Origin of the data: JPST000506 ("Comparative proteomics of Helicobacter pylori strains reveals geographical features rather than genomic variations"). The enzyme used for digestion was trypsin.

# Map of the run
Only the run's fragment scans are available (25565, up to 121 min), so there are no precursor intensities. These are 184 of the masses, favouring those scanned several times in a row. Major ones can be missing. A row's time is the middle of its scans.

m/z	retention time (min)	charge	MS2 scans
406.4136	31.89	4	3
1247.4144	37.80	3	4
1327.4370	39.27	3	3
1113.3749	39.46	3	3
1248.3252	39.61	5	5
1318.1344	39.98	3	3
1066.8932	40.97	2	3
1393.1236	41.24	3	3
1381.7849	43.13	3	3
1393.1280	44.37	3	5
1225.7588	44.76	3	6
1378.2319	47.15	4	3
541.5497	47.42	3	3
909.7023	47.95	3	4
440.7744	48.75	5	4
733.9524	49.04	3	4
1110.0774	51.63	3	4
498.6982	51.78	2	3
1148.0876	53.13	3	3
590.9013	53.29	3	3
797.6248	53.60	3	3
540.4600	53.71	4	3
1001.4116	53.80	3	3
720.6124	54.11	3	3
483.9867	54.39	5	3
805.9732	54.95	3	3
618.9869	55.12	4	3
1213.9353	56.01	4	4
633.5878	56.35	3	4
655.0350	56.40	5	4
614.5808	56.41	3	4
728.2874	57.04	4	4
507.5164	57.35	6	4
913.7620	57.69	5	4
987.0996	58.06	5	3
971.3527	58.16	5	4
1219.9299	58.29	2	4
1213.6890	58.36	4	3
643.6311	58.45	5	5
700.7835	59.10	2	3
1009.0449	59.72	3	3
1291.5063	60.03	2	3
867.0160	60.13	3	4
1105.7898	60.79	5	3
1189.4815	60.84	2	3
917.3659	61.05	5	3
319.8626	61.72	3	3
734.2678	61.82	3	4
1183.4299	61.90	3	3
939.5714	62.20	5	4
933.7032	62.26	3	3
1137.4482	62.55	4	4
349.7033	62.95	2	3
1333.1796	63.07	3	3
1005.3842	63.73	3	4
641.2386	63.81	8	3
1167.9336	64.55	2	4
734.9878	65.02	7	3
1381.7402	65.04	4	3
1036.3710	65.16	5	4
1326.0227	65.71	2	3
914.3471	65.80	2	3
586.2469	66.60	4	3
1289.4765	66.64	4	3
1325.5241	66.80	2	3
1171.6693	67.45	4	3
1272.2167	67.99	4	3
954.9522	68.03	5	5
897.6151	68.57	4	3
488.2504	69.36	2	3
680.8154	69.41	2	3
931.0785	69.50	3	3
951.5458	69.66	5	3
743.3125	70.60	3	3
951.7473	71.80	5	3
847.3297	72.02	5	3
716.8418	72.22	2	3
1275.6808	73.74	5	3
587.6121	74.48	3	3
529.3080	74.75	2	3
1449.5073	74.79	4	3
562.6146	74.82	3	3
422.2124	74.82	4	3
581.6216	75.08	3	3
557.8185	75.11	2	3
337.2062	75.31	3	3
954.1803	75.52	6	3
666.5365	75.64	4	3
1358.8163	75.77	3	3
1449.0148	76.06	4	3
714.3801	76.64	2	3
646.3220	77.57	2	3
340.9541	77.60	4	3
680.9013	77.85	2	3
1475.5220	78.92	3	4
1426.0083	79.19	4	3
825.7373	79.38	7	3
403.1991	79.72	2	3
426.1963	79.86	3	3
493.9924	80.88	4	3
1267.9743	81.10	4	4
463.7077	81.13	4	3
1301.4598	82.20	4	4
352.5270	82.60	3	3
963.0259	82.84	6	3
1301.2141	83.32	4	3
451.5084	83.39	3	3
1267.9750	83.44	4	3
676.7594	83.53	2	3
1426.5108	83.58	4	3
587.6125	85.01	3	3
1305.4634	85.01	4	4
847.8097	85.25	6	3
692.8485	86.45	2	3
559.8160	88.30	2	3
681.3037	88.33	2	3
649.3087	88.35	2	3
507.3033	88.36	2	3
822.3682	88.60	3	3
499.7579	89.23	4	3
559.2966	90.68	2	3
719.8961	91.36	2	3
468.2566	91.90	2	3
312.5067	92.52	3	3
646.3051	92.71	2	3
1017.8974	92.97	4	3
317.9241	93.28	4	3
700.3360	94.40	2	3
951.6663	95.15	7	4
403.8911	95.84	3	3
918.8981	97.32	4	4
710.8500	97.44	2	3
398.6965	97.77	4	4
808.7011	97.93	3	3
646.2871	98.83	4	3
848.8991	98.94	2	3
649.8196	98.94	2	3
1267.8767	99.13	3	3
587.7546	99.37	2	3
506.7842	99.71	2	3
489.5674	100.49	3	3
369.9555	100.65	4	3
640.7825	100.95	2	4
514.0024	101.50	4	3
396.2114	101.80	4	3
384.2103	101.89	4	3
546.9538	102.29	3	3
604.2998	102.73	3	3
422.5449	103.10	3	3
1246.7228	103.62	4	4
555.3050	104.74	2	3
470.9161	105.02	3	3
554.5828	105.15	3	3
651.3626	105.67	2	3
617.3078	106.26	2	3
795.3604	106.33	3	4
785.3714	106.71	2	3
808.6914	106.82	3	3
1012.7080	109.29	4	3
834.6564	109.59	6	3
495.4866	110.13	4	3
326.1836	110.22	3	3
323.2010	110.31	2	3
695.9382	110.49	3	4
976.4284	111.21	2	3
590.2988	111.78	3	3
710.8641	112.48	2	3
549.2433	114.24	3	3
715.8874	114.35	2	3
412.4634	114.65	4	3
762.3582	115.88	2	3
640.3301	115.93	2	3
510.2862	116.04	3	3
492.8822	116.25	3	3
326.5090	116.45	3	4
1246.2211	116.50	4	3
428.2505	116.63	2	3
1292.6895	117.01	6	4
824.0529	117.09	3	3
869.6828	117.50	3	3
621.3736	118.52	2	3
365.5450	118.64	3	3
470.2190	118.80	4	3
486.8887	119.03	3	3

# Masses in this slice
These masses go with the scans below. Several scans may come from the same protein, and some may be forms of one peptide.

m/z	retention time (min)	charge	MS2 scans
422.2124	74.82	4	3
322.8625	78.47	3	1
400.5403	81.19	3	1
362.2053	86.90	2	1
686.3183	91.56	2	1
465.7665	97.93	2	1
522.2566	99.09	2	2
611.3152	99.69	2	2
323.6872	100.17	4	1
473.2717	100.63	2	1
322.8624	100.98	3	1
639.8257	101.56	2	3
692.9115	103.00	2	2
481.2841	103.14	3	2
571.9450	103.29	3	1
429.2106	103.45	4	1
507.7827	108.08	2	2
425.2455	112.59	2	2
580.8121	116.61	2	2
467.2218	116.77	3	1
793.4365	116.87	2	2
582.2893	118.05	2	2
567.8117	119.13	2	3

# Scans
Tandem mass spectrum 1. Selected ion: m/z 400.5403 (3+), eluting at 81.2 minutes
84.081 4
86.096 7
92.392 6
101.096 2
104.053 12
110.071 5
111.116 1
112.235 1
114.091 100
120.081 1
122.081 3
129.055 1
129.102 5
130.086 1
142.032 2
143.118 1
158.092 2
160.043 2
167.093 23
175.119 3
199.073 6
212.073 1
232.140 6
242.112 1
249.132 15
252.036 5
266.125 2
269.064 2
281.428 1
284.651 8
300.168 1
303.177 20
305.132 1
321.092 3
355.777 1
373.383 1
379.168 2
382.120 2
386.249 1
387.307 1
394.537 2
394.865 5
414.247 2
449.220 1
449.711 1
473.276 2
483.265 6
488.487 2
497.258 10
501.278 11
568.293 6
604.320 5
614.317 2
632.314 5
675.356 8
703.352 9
Match: RGSISMAH[Carbamidomethyl]AGR
Confidence in the match: possible, 45%
Not ruled out: RGSLSMAH[Carbamidomethyl]AGR, possible, 45%
I/L variants: identical fragment masses.
Protein: Peptidyl-prolyl cis-trans isomerase (ppiA, O25982)
Ions assigned under the best match: 86.096 (imm L/I) | 104.053 (imm M) | 110.071 (imm H) | 158.092 (y1-NH3) | 175.119 (y1) | 232.140 (y2) | 249.132 (y4^2) | 266.125 (int AH[Carbamidomethyl]) | 284.651 (y5^2) | 303.177 (y3) | 386.249 (a4) | 394.537 (prec-H2O^3) | 394.865 (prec-NH3^3) | 414.247 (b4) | 449.220 (b8^2) | 483.265 (b5-H2O) | 497.258 (y4) | 501.278 (b5) | 568.293 (y5) | 604.320 (a6) | 632.314 (b6) | 675.356 (a7) | 703.352 (b7)

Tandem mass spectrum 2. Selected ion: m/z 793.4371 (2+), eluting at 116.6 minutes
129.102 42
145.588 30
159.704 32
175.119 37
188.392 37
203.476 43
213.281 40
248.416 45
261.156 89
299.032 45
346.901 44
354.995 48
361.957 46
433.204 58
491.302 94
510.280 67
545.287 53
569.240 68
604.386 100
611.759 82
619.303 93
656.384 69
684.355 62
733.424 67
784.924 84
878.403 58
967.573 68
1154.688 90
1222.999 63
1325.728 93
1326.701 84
Match: [Carbamidomethyl]-RLSNKPTISVGDNK
Confidence in the match: unlikely, 30%
Not ruled out: RLSNK[Carbamidomethyl]PTISVGDNK, unlikely, 5%
The site of the modification is ambiguous.
Protein: Malonyl CoA-acyl carrier protein transacylase (BB432_01315, A0AAX0RLB7), if the peptide is right
Ions assigned under the best match: 129.102 (y1-H2O) | 261.156 (y2) | 433.204 (y4) | 510.280 (b4-H2O) | 619.303 (y6) | 656.384 (b5) | 784.924 (prec-NH3^2) | 967.573 (b8) | 1325.728 (b12)

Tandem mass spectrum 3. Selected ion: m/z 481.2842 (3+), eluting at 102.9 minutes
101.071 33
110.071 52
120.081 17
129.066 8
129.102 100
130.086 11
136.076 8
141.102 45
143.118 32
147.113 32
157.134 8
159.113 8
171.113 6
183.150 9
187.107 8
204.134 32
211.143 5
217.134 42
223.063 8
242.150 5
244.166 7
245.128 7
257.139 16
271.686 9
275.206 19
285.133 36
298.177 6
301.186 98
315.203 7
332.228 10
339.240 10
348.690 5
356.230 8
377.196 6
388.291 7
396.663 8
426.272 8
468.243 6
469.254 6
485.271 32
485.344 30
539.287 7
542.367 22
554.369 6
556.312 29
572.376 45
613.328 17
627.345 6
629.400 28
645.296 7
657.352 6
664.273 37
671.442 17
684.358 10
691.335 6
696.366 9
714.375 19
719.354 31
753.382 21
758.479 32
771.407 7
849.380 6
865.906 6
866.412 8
Match: [Carbamidomethyl]-KAVEAQSVSPLKK
Confidence in the match: possible, 55%
Not ruled out: K[Carbamidomethyl]AVEAQSVSPLKK, unlikely, 10%
The site of the modification is ambiguous.
Protein: Uncharacterized protein (AA973_07015, A0A1A9HA58), if the peptide is right
Ions assigned under the best match: 101.071 (imm Q) | 120.081 (b2-H2O^2) | 129.102 (y1-H2O) | 130.086 (y1-NH3) | 147.113 (y1) | 275.206 (y2) | 298.177 (int SPL) | 339.240 (int PLK) | 356.230 (b3) | 377.196 (b7-H2O^2) | 388.291 (y3) | 426.272 (int SPLK) | 468.243 (b4-NH3) | 485.271 (b4) | 485.344 (y4) | 539.287 (b5-NH3) | 554.369 (y5-H2O) | 556.312 (b5) | 572.376 (y5) | 671.442 (y6) | 684.358 (b6) | 753.382 (b7-H2O) | 758.479 (y7) | 771.407 (b7)

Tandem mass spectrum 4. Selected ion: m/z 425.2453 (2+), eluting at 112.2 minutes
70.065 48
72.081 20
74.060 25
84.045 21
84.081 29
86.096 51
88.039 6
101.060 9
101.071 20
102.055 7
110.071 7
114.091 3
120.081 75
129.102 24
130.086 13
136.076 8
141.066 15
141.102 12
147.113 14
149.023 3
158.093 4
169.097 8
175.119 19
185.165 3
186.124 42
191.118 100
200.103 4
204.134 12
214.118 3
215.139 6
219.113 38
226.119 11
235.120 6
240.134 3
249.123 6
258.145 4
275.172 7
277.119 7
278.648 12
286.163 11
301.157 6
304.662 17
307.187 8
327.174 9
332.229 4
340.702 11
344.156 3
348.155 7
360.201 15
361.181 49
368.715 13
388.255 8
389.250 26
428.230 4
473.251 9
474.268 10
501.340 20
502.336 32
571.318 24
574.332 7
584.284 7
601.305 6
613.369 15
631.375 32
Match: AFEIGK[Carbamidomethyl]K
Confidence in the match: likely, 70%
Protein: 2-oxoacid:acceptor oxidoreductase family protein (oorC, A0A0J8K0E3), if the peptide is right
Ions assigned: 84.045 (imm E-H2O) | 84.081 (imm K-NH3) | 86.096 (imm L/I) | 102.055 (imm E) | 120.081 (imm F) | 129.102 (y1-H2O) | 130.086 (y1-NH3) | 147.113 (y1) | 191.118 (a2) | 219.113 (b2) | 307.187 (y5-H2O^2) | 332.229 (y2) | 348.155 (b3) | 389.250 (y3) | 502.336 (y4) | 613.369 (y5-H2O) | 631.375 (y5)

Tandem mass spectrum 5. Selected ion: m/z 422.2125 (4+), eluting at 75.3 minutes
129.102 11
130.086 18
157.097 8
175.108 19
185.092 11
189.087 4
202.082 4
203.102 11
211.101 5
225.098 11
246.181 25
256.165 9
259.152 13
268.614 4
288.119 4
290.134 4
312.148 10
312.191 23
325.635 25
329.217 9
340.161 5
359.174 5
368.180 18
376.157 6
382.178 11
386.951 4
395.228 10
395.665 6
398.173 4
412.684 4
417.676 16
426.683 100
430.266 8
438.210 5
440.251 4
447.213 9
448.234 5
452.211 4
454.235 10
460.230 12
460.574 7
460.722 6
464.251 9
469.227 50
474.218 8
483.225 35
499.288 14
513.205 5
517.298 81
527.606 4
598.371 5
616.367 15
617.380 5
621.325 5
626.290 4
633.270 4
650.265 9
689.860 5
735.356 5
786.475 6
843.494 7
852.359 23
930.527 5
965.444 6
Match: none found

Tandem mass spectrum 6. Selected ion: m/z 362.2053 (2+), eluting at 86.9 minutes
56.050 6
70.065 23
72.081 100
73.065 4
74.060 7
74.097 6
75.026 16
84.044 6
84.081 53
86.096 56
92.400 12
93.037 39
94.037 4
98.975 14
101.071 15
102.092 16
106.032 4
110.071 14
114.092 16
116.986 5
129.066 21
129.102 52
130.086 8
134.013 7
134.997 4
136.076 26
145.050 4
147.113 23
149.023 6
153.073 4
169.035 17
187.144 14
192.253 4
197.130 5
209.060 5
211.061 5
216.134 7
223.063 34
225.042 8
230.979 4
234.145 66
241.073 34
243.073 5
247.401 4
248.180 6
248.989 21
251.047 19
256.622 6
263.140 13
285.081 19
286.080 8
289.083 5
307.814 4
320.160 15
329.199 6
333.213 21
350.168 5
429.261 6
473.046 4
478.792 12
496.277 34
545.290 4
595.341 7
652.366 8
Match: AGVYVSK
Confidence in the match: confident, 99%
Protein: NADH-quinone oxidoreductase subunit G (F7218_03820, A0A7K1P0K7)
Ions assigned: 72.081 (imm V) | 84.081 (imm K-NH3) | 101.071 (a2) | 129.066 (b2) | 129.102 (y1-H2O) | 130.086 (y1-NH3) | 136.076 (imm Y) | 147.113 (y1) | 216.134 (y2-H2O) | 234.145 (y2) | 320.160 (int GVY) | 333.213 (y3) | 350.168 (int YVS) | 496.277 (y4) | 595.341 (y5) | 652.366 (y6)

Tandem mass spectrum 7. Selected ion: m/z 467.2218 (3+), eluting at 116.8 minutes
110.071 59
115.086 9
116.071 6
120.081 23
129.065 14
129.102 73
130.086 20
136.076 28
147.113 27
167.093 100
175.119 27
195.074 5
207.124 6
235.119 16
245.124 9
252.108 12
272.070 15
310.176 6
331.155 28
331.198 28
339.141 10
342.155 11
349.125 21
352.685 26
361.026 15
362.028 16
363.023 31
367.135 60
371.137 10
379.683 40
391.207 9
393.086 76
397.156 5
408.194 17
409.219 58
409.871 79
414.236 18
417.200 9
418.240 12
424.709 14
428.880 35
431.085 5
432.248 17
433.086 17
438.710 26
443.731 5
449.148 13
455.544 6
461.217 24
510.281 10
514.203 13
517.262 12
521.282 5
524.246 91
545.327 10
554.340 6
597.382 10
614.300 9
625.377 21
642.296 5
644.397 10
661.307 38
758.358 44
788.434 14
Match: [Carbamidomethyl]-DGHFKPHDFSR
Confidence in the match: unlikely, 35%
Not ruled out: DGH[Carbamidomethyl]FKPHDFSR, unlikely, 35%
The site of the modification is ambiguous.
Protein: Alcohol dehydrogenase (AM496_02885, A0ABD4B6E0), if the peptide is right
Ions assigned under the best match: 110.071 (imm H) | 120.081 (imm F) | 175.119 (y1) | 207.124 (int PH-CO) | 235.119 (int PH) | 245.124 (y2-NH3) | 331.155 (y5^2) | 339.141 (a3) | 342.155 (int GHF) | 349.125 (b3-H2O) | 367.135 (b3) | 379.683 (y6^2) | 391.207 (y3-H2O) | 409.219 (y3) | 409.871 (y10^3) | 438.710 (b7^2) | 443.731 (y7^2) | 461.217 (prec-H2O^3) | 510.281 (int HFKP) | 514.203 (b4) | 517.262 (y8^2) | 524.246 (y4) | 614.300 (y10^2) | 642.296 (b5) | 661.307 (y5) | 758.358 (y6)

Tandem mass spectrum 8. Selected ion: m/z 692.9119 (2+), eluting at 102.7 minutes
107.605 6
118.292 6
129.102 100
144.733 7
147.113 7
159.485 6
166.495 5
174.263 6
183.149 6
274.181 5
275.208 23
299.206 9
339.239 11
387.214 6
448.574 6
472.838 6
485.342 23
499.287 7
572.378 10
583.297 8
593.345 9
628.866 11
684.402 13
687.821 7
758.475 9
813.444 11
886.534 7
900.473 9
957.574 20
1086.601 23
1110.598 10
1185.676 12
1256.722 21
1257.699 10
Match: KAVEAQSVSPLKK
Confidence in the match: confident, 99%
Protein: Uncharacterized protein (AA973_07015, A0A1A9HA58)
Ions assigned: 129.102 (y1-H2O) | 147.113 (y1) | 275.208 (y2) | 299.206 (b3) | 339.239 (int PLK) | 485.342 (y4) | 499.287 (b5) | 572.378 (y5) | 593.345 (y11^2) | 628.866 (y12^2) | 684.402 (prec-NH3^2) | 758.475 (y7) | 813.444 (b8) | 886.534 (y8) | 900.473 (b9) | 957.574 (y9) | 1086.601 (y10) | 1110.598 (b11) | 1185.676 (y11) | 1256.722 (y12)

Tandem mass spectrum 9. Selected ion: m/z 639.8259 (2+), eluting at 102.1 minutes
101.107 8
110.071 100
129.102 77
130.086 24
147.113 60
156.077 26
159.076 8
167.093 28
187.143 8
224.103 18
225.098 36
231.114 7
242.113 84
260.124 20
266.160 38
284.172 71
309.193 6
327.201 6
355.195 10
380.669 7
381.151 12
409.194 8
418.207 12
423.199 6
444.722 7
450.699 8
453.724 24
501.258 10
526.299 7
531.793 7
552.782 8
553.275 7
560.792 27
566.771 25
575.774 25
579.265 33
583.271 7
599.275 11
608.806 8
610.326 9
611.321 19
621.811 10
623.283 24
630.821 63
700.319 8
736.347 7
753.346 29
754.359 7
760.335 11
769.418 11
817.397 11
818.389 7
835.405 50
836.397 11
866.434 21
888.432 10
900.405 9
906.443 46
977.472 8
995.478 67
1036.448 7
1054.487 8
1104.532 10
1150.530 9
Match: GTTIAH[Carbamidomethyl]DIEHK
Confidence in the match: likely, 65%
Not ruled out: GTTIAHD[Carbamidomethyl]IEHK, unlikely, 10%
The site of the modification is ambiguous.
Protein: Small ribosomal subunit protein uS5 (rpsE, P66572), if the peptide is right
Ions assigned under the best match: 101.107 (imm K) | 110.071 (imm H) | 129.102 (y1-H2O) | 130.086 (y1-NH3) | 147.113 (y1) | 159.076 (b2) | 242.113 (b3-H2O) | 260.124 (b3) | 266.160 (y2-H2O) | 284.172 (y2) | 355.195 (b4-H2O) | 381.151 (int AH[Carbamidomethyl]D) | 418.207 (y6^2) | 423.199 (int H[Carbamidomethyl]DI) | 444.722 (y7-H2O^2) | 453.724 (y7^2) | 501.258 (y8-H2O^2) | 526.299 (y4) | 560.792 (y9^2) | 566.771 (b10^2) | 630.821 (prec-H2O^2) | 753.346 (b7) | 817.397 (y6-H2O) | 835.405 (y6) | 866.434 (b8) | 888.432 (y7-H2O) | 906.443 (y7) | 977.472 (b9-H2O) | 995.478 (b9)

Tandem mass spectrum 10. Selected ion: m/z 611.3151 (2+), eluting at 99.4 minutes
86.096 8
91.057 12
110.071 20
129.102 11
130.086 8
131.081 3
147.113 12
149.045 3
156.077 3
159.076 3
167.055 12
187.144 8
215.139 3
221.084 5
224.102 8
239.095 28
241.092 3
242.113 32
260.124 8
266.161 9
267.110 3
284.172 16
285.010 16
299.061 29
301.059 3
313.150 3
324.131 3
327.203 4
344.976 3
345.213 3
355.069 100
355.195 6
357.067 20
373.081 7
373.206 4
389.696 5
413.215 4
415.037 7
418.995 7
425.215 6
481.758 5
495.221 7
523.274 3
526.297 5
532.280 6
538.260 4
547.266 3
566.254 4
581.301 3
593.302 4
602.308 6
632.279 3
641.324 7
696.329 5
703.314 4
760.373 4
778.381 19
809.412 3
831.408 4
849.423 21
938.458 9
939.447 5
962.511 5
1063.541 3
Match: GTTIAHDIEHK
Confidence in the match: confident, 99%
Protein: Small ribosomal subunit protein uS5 (rpsE, P66572)
Ions assigned: 86.096 (imm L/I) | 110.071 (imm H) | 129.102 (y1-H2O) | 130.086 (y1-NH3) | 131.081 (a2) | 147.113 (y1) | 159.076 (b2) | 187.144 (int TI-CO) | 215.139 (int TI) | 242.113 (b3-H2O) | 260.124 (b3) | 266.161 (y2-H2O) | 267.110 (int EH) | 284.172 (y2) | 324.131 (int AHD) | 345.213 (a4) | 355.195 (b4-H2O) | 373.206 (b4) | 389.696 (y6^2) | 413.215 (y3) | 425.215 (y7^2) | 481.758 (y8^2) | 495.221 (int HDIE) | 523.274 (y9-H2O^2) | 526.297 (y4) | 532.280 (y9^2) | 538.260 (b10^2) | 581.301 (b6) | 602.308 (prec-H2O^2) | 641.324 (y5) | 696.329 (b7) | 760.373 (y6-H2O) | 778.381 (y6) | 809.412 (b8) | 831.408 (y7-H2O) | 849.423 (y7) | 938.458 (b9) | 962.511 (y8) | 1063.541 (y9)

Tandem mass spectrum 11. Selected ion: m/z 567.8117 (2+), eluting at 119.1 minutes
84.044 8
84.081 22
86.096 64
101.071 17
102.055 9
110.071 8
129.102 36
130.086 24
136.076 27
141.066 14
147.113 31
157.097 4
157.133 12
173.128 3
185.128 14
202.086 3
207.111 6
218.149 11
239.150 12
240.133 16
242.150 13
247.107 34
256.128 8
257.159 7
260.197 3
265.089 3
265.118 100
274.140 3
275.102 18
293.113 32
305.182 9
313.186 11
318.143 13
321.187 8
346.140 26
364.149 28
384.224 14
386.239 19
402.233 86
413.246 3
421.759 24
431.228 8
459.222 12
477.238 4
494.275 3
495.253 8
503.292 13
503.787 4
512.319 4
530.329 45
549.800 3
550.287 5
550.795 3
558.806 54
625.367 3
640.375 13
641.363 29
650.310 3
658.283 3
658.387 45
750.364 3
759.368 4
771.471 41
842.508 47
Match: EYALQKPSAK
Confidence in the match: confident, 99%
Protein: a variant or close relative of NADP-specific glutamate dehydrogenase (gdhA, P55990)
Ions assigned: 84.044 (imm E-H2O) | 84.081 (imm K-NH3) | 86.096 (imm L/I) | 101.071 (imm Q) | 102.055 (a1) | 129.102 (y1-H2O) | 130.086 (y1-NH3) | 136.076 (imm Y) | 147.113 (y1) | 157.133 (int AL-CO) | 185.128 (int AL) | 218.149 (y2) | 242.150 (int LQ) | 256.128 (int PSA) | 257.159 (int QK) | 265.118 (a2) | 275.102 (b2-H2O) | 293.113 (b2) | 305.182 (y3) | 313.186 (int ALQ) | 321.187 (y6-NH3^2) | 346.140 (b3-H2O) | 364.149 (b3) | 384.224 (y4-H2O) | 386.239 (y7^2) | 402.233 (y4) | 413.246 (y8-NH3^2) | 421.759 (y8^2) | 459.222 (b4-H2O) | 477.238 (b4) | 503.292 (y9^2) | 512.319 (y5-H2O) | 530.329 (y5) | 558.806 (prec-H2O^2) | 640.375 (y6-H2O) | 641.363 (y6-NH3) | 658.387 (y6) | 771.471 (y7) | 842.508 (y8)

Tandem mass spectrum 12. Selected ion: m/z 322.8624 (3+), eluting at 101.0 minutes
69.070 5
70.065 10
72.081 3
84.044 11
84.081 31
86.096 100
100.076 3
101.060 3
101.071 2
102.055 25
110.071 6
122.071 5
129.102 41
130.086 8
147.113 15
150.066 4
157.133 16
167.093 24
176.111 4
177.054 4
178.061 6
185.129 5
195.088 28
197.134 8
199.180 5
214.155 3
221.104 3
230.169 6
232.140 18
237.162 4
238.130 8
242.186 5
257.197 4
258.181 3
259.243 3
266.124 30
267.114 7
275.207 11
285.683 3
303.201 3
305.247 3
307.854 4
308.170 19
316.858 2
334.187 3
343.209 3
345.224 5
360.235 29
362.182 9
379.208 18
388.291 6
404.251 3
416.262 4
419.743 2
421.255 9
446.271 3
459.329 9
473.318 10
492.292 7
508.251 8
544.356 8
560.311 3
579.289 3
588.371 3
Match: H[Carbamidomethyl]ALEALKK
Confidence in the match: possible, 45%
Not ruled out: [Carbamidomethyl]-HALEALKK, possible, 45%
The site of the modification is ambiguous.
Protein: 2-oxoacid:acceptor oxidoreductase family protein (oorC, A0A0J8K0E3)
Ions assigned under the best match: 84.044 (imm E-H2O) | 84.081 (imm K-NH3) | 86.096 (imm L/I) | 102.055 (imm E) | 110.071 (imm H) | 129.102 (y1-H2O) | 130.086 (y1-NH3) | 147.113 (y1) | 157.133 (int AL-CO) | 167.093 (a1) | 185.129 (int AL) | 230.169 (y4^2) | 238.130 (a2) | 242.186 (int LK) | 257.197 (y2-H2O) | 258.181 (y2-NH3) | 266.124 (b2) | 275.207 (y2) | 285.683 (y5-H2O^2) | 316.858 (prec-H2O^3) | 379.208 (b3) | 388.291 (y3) | 459.329 (y4) | 508.251 (b4) | 579.289 (b5) | 588.371 (y5)

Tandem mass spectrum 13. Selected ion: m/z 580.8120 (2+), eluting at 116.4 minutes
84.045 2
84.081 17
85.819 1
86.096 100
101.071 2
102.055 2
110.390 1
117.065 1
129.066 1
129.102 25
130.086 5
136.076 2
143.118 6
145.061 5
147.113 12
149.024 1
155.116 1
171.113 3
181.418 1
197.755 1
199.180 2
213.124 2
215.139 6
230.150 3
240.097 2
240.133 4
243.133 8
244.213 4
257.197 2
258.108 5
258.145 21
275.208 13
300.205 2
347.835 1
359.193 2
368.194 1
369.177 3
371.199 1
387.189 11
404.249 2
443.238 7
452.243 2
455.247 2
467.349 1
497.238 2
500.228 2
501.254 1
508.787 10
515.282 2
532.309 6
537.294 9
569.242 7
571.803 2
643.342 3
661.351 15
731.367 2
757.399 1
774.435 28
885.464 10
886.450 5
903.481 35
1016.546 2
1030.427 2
Match: SGIELAN[Deamidated]SQIK
Confidence in the match: likely, 80%
Not ruled out: SGIELANSQ[Deamidated]IK, unlikely, 15%
The site of the modification is ambiguous.
Protein: DUF874 family protein (HPKE_03110, A0A7G1HNC6)
Ions assigned under the best match: 84.045 (imm E-H2O) | 84.081 (imm K-NH3) | 86.096 (imm L/I) | 101.071 (imm Q) | 102.055 (imm E) | 117.065 (a2) | 129.102 (y1-H2O) | 130.086 (y1-NH3) | 143.118 (int GI-CO) | 145.061 (b2) | 147.113 (y1) | 171.113 (int GI) | 215.139 (int IE-CO) | 230.150 (a3) | 240.133 (b3-H2O) | 243.133 (int IE) | 258.145 (b3) | 359.193 (a4) | 369.177 (b4-H2O) | 387.189 (b4) | 443.238 (y8-H2O^2) | 452.243 (y8^2) | 508.787 (y9^2) | 537.294 (y10^2) | 571.803 (prec-H2O^2) | 643.342 (y6-H2O) | 661.351 (y6) | 774.435 (y7) | 885.464 (y8-H2O) | 886.450 (y8-NH3) | 903.481 (y8)

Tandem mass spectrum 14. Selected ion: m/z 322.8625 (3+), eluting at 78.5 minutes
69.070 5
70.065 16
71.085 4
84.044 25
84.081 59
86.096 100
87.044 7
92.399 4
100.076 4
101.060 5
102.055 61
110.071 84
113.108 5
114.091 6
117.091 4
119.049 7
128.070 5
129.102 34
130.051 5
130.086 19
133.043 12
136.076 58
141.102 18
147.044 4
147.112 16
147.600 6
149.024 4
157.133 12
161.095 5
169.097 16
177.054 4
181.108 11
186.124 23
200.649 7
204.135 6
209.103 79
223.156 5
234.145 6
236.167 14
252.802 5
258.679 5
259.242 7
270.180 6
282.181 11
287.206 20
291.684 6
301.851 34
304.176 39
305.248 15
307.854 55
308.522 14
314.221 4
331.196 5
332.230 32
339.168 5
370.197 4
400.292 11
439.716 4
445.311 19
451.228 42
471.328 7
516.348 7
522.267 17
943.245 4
Match: HALEALK[Carbamidomethyl]K
Confidence in the match: likely, 75%
Protein: 2-oxoacid:acceptor oxidoreductase family protein (oorC, A0A0J8K0E3), if the peptide is right
Ions assigned: 84.044 (imm E-H2O) | 84.081 (imm K-NH3) | 86.096 (imm L/I) | 102.055 (imm E) | 110.071 (imm H) | 129.102 (y1-H2O) | 130.086 (y1-NH3) | 147.112 (y1) | 181.108 (a2) | 209.103 (b2) | 223.156 (y3^2) | 258.679 (y4^2) | 304.176 (b3-H2O) | 332.230 (y2) | 445.311 (y3) | 451.228 (b4) | 516.348 (y4) | 522.267 (b5)

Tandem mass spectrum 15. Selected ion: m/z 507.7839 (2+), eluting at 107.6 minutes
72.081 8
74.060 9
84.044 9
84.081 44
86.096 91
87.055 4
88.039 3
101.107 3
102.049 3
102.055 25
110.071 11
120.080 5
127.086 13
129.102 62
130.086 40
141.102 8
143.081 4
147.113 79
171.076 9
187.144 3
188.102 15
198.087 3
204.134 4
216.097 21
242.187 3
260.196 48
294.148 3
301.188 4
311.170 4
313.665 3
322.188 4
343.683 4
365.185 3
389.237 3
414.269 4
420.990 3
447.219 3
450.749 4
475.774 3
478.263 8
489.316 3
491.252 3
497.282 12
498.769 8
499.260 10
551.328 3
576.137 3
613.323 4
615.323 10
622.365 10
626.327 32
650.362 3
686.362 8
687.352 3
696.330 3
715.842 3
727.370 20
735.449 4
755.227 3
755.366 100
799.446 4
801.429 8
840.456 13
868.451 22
Match: [Carbamidomethyl]-RPSVEEIK
Confidence in the match: likely, 80%
Protein: NADH-quinone oxidoreductase subunit G (F7218_03820, A0A7K1P0K7), if the peptide is right
Ions assigned: 72.081 (imm V) | 84.044 (imm E-H2O) | 84.081 (imm K-NH3) | 86.096 (imm L/I) | 101.107 (imm K) | 102.055 (imm E) | 129.102 (y1-H2O) | 130.086 (y1-NH3) | 147.113 (y1) | 242.187 (y2-H2O) | 260.196 (y2) | 313.665 (b5^2) | 389.237 (y3) | 497.282 (b4) | 626.327 (b5) | 687.352 (y6-NH3) | 727.370 (a6) | 755.366 (b6) | 801.429 (y7) | 840.456 (a7) | 868.451 (b7)

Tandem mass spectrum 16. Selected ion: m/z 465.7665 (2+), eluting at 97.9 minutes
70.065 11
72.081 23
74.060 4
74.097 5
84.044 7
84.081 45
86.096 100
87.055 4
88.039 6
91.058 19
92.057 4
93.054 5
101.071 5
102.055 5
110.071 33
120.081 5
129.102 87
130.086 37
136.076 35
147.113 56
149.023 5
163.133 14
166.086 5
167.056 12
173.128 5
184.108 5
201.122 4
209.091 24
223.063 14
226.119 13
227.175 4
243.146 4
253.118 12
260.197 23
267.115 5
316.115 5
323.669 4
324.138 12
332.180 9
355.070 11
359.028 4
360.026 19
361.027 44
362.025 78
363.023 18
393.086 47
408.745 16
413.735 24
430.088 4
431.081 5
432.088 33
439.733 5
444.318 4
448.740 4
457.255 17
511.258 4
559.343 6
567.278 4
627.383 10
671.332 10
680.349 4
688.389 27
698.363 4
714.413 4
Match: NKEDAILK
Confidence in the match: confident, 99%
Protein: Ribosome-recycling factor (frr, P56398)
Ions assigned: 84.044 (imm E-H2O) | 84.081 (imm K-NH3) | 86.096 (imm L/I) | 87.055 (a1) | 88.039 (imm D) | 102.055 (imm E) | 129.102 (y1-H2O) | 130.086 (y1-NH3) | 147.113 (y1) | 226.119 (b2-NH3) | 243.146 (b2) | 260.197 (y2) | 316.115 (int EDA) | 408.745 (y7^2) | 444.318 (y4) | 457.255 (prec-NH3^2) | 559.343 (y5) | 671.332 (b6) | 688.389 (y6)

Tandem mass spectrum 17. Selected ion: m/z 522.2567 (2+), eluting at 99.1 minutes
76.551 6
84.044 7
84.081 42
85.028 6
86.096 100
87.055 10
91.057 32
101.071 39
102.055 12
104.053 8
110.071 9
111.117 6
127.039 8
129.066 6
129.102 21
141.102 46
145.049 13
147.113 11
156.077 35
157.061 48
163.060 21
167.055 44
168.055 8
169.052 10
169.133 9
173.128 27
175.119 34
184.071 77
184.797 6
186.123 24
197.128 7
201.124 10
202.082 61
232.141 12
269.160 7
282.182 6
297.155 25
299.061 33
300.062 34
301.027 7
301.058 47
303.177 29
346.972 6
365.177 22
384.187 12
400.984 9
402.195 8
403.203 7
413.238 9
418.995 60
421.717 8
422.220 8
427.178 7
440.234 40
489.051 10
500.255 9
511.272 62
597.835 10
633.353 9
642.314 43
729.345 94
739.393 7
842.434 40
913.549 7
Match: [Carbamidomethyl]-GSISMAHAGR
Confidence in the match: unlikely, 35%
Not ruled out: [Carbamidomethyl]-GSLSMAHAGR, unlikely, 35%
I/L variants: identical fragment masses.
Protein: Peptidyl-prolyl cis-trans isomerase (ppiA, O25982), if the peptide is right
Ions assigned under the best match: 86.096 (imm L/I) | 87.055 (a1) | 101.071 (int AG-CO) | 104.053 (imm M) | 110.071 (imm H) | 129.066 (int AG) | 173.128 (int SI-CO) | 175.119 (y1) | 184.071 (b2-H2O) | 201.124 (int SI) | 202.082 (b2) | 232.141 (y2) | 297.155 (b3-H2O) | 303.177 (y3) | 365.177 (y7^2) | 384.187 (b4-H2O) | 402.195 (b4) | 403.203 (int ISMA) | 421.717 (y8^2) | 427.178 (int SMAH) | 440.234 (y4) | 511.272 (y5) | 642.314 (y6) | 729.345 (y7) | 842.434 (y8)

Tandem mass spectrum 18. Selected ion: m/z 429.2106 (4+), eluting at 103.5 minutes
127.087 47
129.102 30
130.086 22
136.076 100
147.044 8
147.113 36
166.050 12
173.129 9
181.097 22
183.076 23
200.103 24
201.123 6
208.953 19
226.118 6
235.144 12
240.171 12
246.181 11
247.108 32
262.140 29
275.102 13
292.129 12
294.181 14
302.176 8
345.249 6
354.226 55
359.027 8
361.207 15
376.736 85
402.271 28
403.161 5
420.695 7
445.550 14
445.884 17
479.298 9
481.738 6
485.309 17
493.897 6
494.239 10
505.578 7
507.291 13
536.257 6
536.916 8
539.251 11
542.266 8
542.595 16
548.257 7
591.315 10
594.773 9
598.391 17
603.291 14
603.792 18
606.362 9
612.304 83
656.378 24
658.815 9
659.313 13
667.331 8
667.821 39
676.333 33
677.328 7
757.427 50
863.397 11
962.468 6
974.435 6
Match: AQYQGYRDENKVN[Deamidated]K
Confidence in the match: confident, 99%
Protein: a variant or close relative of Glucose-6-phosphate 1-dehydrogenase (zwf, Q9ZKB2)
Ions assigned: 129.102 (y1-H2O) | 130.086 (y1-NH3) | 136.076 (imm Y) | 147.113 (y1) | 183.076 (b2-NH3) | 200.103 (b2) | 262.140 (y2) | 302.176 (y5^2) | 361.207 (y3) | 505.578 (y12^3) | 603.792 (y10-NH3^2) | 612.304 (y10^2) | 667.331 (y11-H2O^2) | 667.821 (y11-NH3^2) | 676.333 (y11^2)

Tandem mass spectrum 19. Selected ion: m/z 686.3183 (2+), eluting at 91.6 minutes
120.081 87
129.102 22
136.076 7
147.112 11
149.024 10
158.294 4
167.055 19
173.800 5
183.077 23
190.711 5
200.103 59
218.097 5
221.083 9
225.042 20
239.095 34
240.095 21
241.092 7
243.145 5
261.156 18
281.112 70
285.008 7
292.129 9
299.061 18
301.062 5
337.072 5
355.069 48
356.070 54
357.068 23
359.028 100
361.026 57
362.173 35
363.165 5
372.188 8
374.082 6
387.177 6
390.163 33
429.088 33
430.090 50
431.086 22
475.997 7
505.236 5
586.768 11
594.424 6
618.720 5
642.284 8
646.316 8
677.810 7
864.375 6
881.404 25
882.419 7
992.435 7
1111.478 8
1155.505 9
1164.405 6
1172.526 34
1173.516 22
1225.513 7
Relative to scan 18, the neutral mass is about 342.19 Da lighter. Recurring here: that scan's b2 and y1. Shifted by that mass, divided by the ion's charge: scan 18's y11^2 to 505.236 (y8^2 here).
Match: AQYQGYRDENK
Confidence in the match: confident, 99%
Protein: Glucose-6-phosphate 1-dehydrogenase (zwf, Q9ZKB2)
Ions assigned: 129.102 (y1-H2O) | 136.076 (imm Y) | 147.112 (y1) | 183.077 (b2-NH3) | 200.103 (b2) | 243.145 (y2-H2O) | 261.156 (y2) | 363.165 (b3) | 372.188 (y3-H2O) | 505.236 (y8^2) | 586.768 (y9^2) | 642.284 (y10-NH3^2) | 677.810 (prec-NH3^2) | 864.375 (y7-NH3) | 881.404 (y7) | 992.435 (y8-NH3) | 1111.478 (b9) | 1155.505 (y9-NH3) | 1172.526 (y9) | 1225.513 (b10)

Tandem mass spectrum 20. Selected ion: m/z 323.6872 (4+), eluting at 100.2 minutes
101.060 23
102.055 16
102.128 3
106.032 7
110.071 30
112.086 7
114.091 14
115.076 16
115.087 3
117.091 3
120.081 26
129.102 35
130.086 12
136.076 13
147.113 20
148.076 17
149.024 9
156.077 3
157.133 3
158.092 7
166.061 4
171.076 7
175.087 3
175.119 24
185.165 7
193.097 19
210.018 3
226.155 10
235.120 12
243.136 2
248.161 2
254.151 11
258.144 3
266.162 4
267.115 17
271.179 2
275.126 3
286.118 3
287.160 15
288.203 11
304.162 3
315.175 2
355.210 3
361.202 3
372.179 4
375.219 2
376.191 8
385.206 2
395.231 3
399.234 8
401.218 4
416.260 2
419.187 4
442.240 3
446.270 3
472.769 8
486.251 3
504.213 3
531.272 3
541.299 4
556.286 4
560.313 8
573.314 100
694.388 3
Match: LPHHINK[Carbamidomethyl]FTK
Confidence in the match: possible, 55%
Not ruled out: LPHH[Carbamidomethyl]INKFTK, unlikely, 10%
The site of the modification is ambiguous.
Protein: Large ribosomal subunit protein bL32 (rpmF, P56054), if the peptide is right
Ions assigned under the best match: 110.071 (imm H) | 120.081 (imm F) | 129.102 (y1-H2O) | 130.086 (y1-NH3) | 147.113 (y1) | 243.136 (b4^2) | 248.161 (y2) | 361.202 (y8^3) | 372.179 (int PHH) | 395.231 (y3) | 472.769 (y7^2) | 541.299 (y8^2) | 573.314 (b9^2) | 694.388 (y5)

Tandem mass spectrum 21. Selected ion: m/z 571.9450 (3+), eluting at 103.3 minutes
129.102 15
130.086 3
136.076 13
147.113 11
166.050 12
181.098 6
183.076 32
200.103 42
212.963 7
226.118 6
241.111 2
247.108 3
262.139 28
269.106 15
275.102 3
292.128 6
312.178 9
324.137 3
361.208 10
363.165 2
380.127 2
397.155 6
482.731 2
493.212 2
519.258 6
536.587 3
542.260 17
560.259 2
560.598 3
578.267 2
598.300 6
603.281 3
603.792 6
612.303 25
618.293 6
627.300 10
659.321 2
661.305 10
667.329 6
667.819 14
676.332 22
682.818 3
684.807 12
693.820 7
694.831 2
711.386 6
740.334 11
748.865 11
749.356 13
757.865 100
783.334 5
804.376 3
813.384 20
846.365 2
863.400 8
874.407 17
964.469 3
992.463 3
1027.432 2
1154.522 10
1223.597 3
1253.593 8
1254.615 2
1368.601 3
The same neutral mass as scan 18, at another charge and at about the same time. Recurring here: that scan's b2, y1, y2, y3, y10^2 and y11^2.
Match: AQYQGYRDENKVN[Deamidated]K
Confidence in the match: probable, 90%
Protein: a variant or close relative of Glucose-6-phosphate 1-dehydrogenase (zwf, Q9ZKB2)
Ions assigned: 129.102 (y1-H2O) | 130.086 (y1-NH3) | 136.076 (imm Y) | 147.113 (y1) | 183.076 (b2-NH3) | 200.103 (b2) | 262.139 (y2) | 292.128 (int QY) | 361.208 (y3) | 363.165 (b3) | 603.792 (y10-NH3^2) | 612.303 (y10^2) | 667.329 (y11-H2O^2) | 667.819 (y11-NH3^2) | 676.332 (y11^2) | 748.865 (y12-H2O^2) | 749.356 (y12-NH3^2) | 757.865 (y12^2) | 813.384 (y13-NH3^2) | 1223.597 (y10)

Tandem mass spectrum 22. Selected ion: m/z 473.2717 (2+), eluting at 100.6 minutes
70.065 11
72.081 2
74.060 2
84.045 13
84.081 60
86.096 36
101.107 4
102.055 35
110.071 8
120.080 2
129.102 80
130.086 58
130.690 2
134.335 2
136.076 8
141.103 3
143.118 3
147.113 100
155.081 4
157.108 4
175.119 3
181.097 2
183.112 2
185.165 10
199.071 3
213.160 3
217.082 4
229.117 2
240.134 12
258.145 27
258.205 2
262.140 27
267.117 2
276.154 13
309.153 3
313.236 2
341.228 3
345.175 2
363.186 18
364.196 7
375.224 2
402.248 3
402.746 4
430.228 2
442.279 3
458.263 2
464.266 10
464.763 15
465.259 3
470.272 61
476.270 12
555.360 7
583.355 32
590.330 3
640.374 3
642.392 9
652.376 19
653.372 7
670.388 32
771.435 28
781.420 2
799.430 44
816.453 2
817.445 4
Match: RAIEISEK
Confidence in the match: probable, 90%
Protein: Deoxyribonuclease YcfH (ycfH, A0AAD1DDE2)
Ions assigned: 84.045 (imm E-H2O) | 84.081 (imm K-NH3) | 86.096 (imm L/I) | 101.107 (imm K) | 102.055 (imm E) | 129.102 (y1-H2O) | 130.086 (y1-NH3) | 147.113 (y1) | 199.071 (int SE-H2O) | 217.082 (int SE) | 258.145 (y2-H2O) | 276.154 (y2) | 313.236 (a3) | 341.228 (b3) | 345.175 (y3-H2O) | 363.186 (y3) | 442.279 (a4) | 458.263 (y4-H2O) | 464.266 (prec-H2O^2) | 464.763 (prec-NH3^2) | 470.272 (b4) | 476.270 (y4) | 555.360 (a5) | 583.355 (b5) | 642.392 (a6) | 652.376 (b6-H2O) | 670.388 (b6) | 771.435 (a7) | 781.420 (b7-H2O) | 799.430 (b7)

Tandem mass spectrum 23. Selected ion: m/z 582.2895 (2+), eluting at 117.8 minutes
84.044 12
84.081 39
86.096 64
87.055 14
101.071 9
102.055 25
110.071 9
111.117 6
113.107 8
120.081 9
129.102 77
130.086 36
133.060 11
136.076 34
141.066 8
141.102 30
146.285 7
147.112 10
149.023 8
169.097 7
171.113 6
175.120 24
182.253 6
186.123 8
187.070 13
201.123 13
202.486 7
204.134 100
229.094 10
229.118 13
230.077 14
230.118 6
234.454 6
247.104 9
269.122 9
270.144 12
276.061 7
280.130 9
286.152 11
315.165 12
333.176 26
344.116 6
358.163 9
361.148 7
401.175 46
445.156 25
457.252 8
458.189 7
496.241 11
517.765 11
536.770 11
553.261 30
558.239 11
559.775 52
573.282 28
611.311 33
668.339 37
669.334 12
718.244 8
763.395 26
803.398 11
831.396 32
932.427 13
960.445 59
Match: ERDPIGYE[Carbamidomethyl]K
Confidence in the match: possible, 60%
Not ruled out: ERDPIGYEK[Carbamidomethyl], unlikely, 15%
The site of the modification is ambiguous.
Protein: Acetone carboxylase subunit alpha (B0X64_08135, A0A293S2I2), if the peptide is right
Ions assigned under the best match: 84.044 (imm E-H2O) | 84.081 (imm K-NH3) | 86.096 (imm L/I) | 102.055 (a1) | 129.102 (y1-H2O) | 130.086 (y1-NH3) | 136.076 (imm Y) | 147.112 (y1) | 269.122 (b2-NH3) | 286.152 (b2) | 315.165 (y2-H2O) | 333.176 (y2) | 401.175 (b3) | 496.241 (y3) | 517.765 (y8^2) | 553.261 (y4) | 573.282 (prec-H2O^2) | 611.311 (b5) | 668.339 (b6) | 763.395 (y6) | 803.398 (a7) | 831.396 (b7)

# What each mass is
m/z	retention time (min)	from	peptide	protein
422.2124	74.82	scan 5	not assigned	-
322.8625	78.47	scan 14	HALEALK[Carbamidomethyl]K (uncertain)	oorC, if the peptide is right
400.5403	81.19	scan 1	RGSISMAH[Carbamidomethyl]AGR (I or L uncertain)	ppiA
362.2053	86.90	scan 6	AGVYVSK	NADH-quinone oxidoreductase subunit G (A0A7K1P0K7)
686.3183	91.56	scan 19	AQYQGYRDENK	zwf
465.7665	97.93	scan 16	NKEDAILK	frr
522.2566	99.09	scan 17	[Carbamidomethyl]-GSISMAHAGR (only a guess)	ppiA, if the peptide is right
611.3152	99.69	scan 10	GTTIAHDIEHK	rpsE
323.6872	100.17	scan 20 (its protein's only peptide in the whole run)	LPHHINK[Carbamidomethyl]FTK (uncertain)	rpmF, if the peptide is right (rests on one peptide)
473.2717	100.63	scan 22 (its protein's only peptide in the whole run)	RAIEISEK	ycfH (rests on one peptide)
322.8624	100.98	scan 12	H[Carbamidomethyl]ALEALKK (site uncertain)	oorC
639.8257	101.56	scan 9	GTTIAH[Carbamidomethyl]DIEHK (uncertain)	rpsE, if the peptide is right
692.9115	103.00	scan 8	KAVEAQSVSPLKK	Uncharacterized protein (A0A1A9HA58)
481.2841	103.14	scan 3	[Carbamidomethyl]-KAVEAQSVSPLKK (uncertain)	Uncharacterized protein (A0A1A9HA58), if the peptide is right
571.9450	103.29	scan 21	AQYQGYRDENKVN[Deamidated]K	a variant or close relative of zwf
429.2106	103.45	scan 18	AQYQGYRDENKVN[Deamidated]K	a variant or close relative of zwf
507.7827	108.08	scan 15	[Carbamidomethyl]-RPSVEEIK (uncertain)	NADH-quinone oxidoreductase subunit G (A0A7K1P0K7), if the peptide is right
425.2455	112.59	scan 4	AFEIGK[Carbamidomethyl]K (uncertain)	oorC, if the peptide is right
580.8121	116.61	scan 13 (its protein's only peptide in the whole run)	SGIELAN[Deamidated]SQIK (site uncertain)	DUF874 family protein (A0A7G1HNC6) (rests on one peptide)
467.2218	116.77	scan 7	[Carbamidomethyl]-DGHFKPHDFSR (only a guess)	Alcohol dehydrogenase (A0ABD4B6E0), if the peptide is right
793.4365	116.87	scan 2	[Carbamidomethyl]-RLSNKPTISVGDNK (only a guess)	Malonyl CoA-acyl carrier protein transacylase (A0AAX0RLB7), if the peptide is right
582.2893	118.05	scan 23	ERDPIGYE[Carbamidomethyl]K (uncertain)	Acetone carboxylase subunit alpha (A0A293S2I2), if the peptide is right
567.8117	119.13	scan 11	EYALQKPSAK	a variant or close relative of gdhA

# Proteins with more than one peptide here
- Scans 18, 19 and 21: 2 peptides of Glucose-6-phosphate 1-dehydrogenase (zwf, Q9ZKB2) or of its close relatives.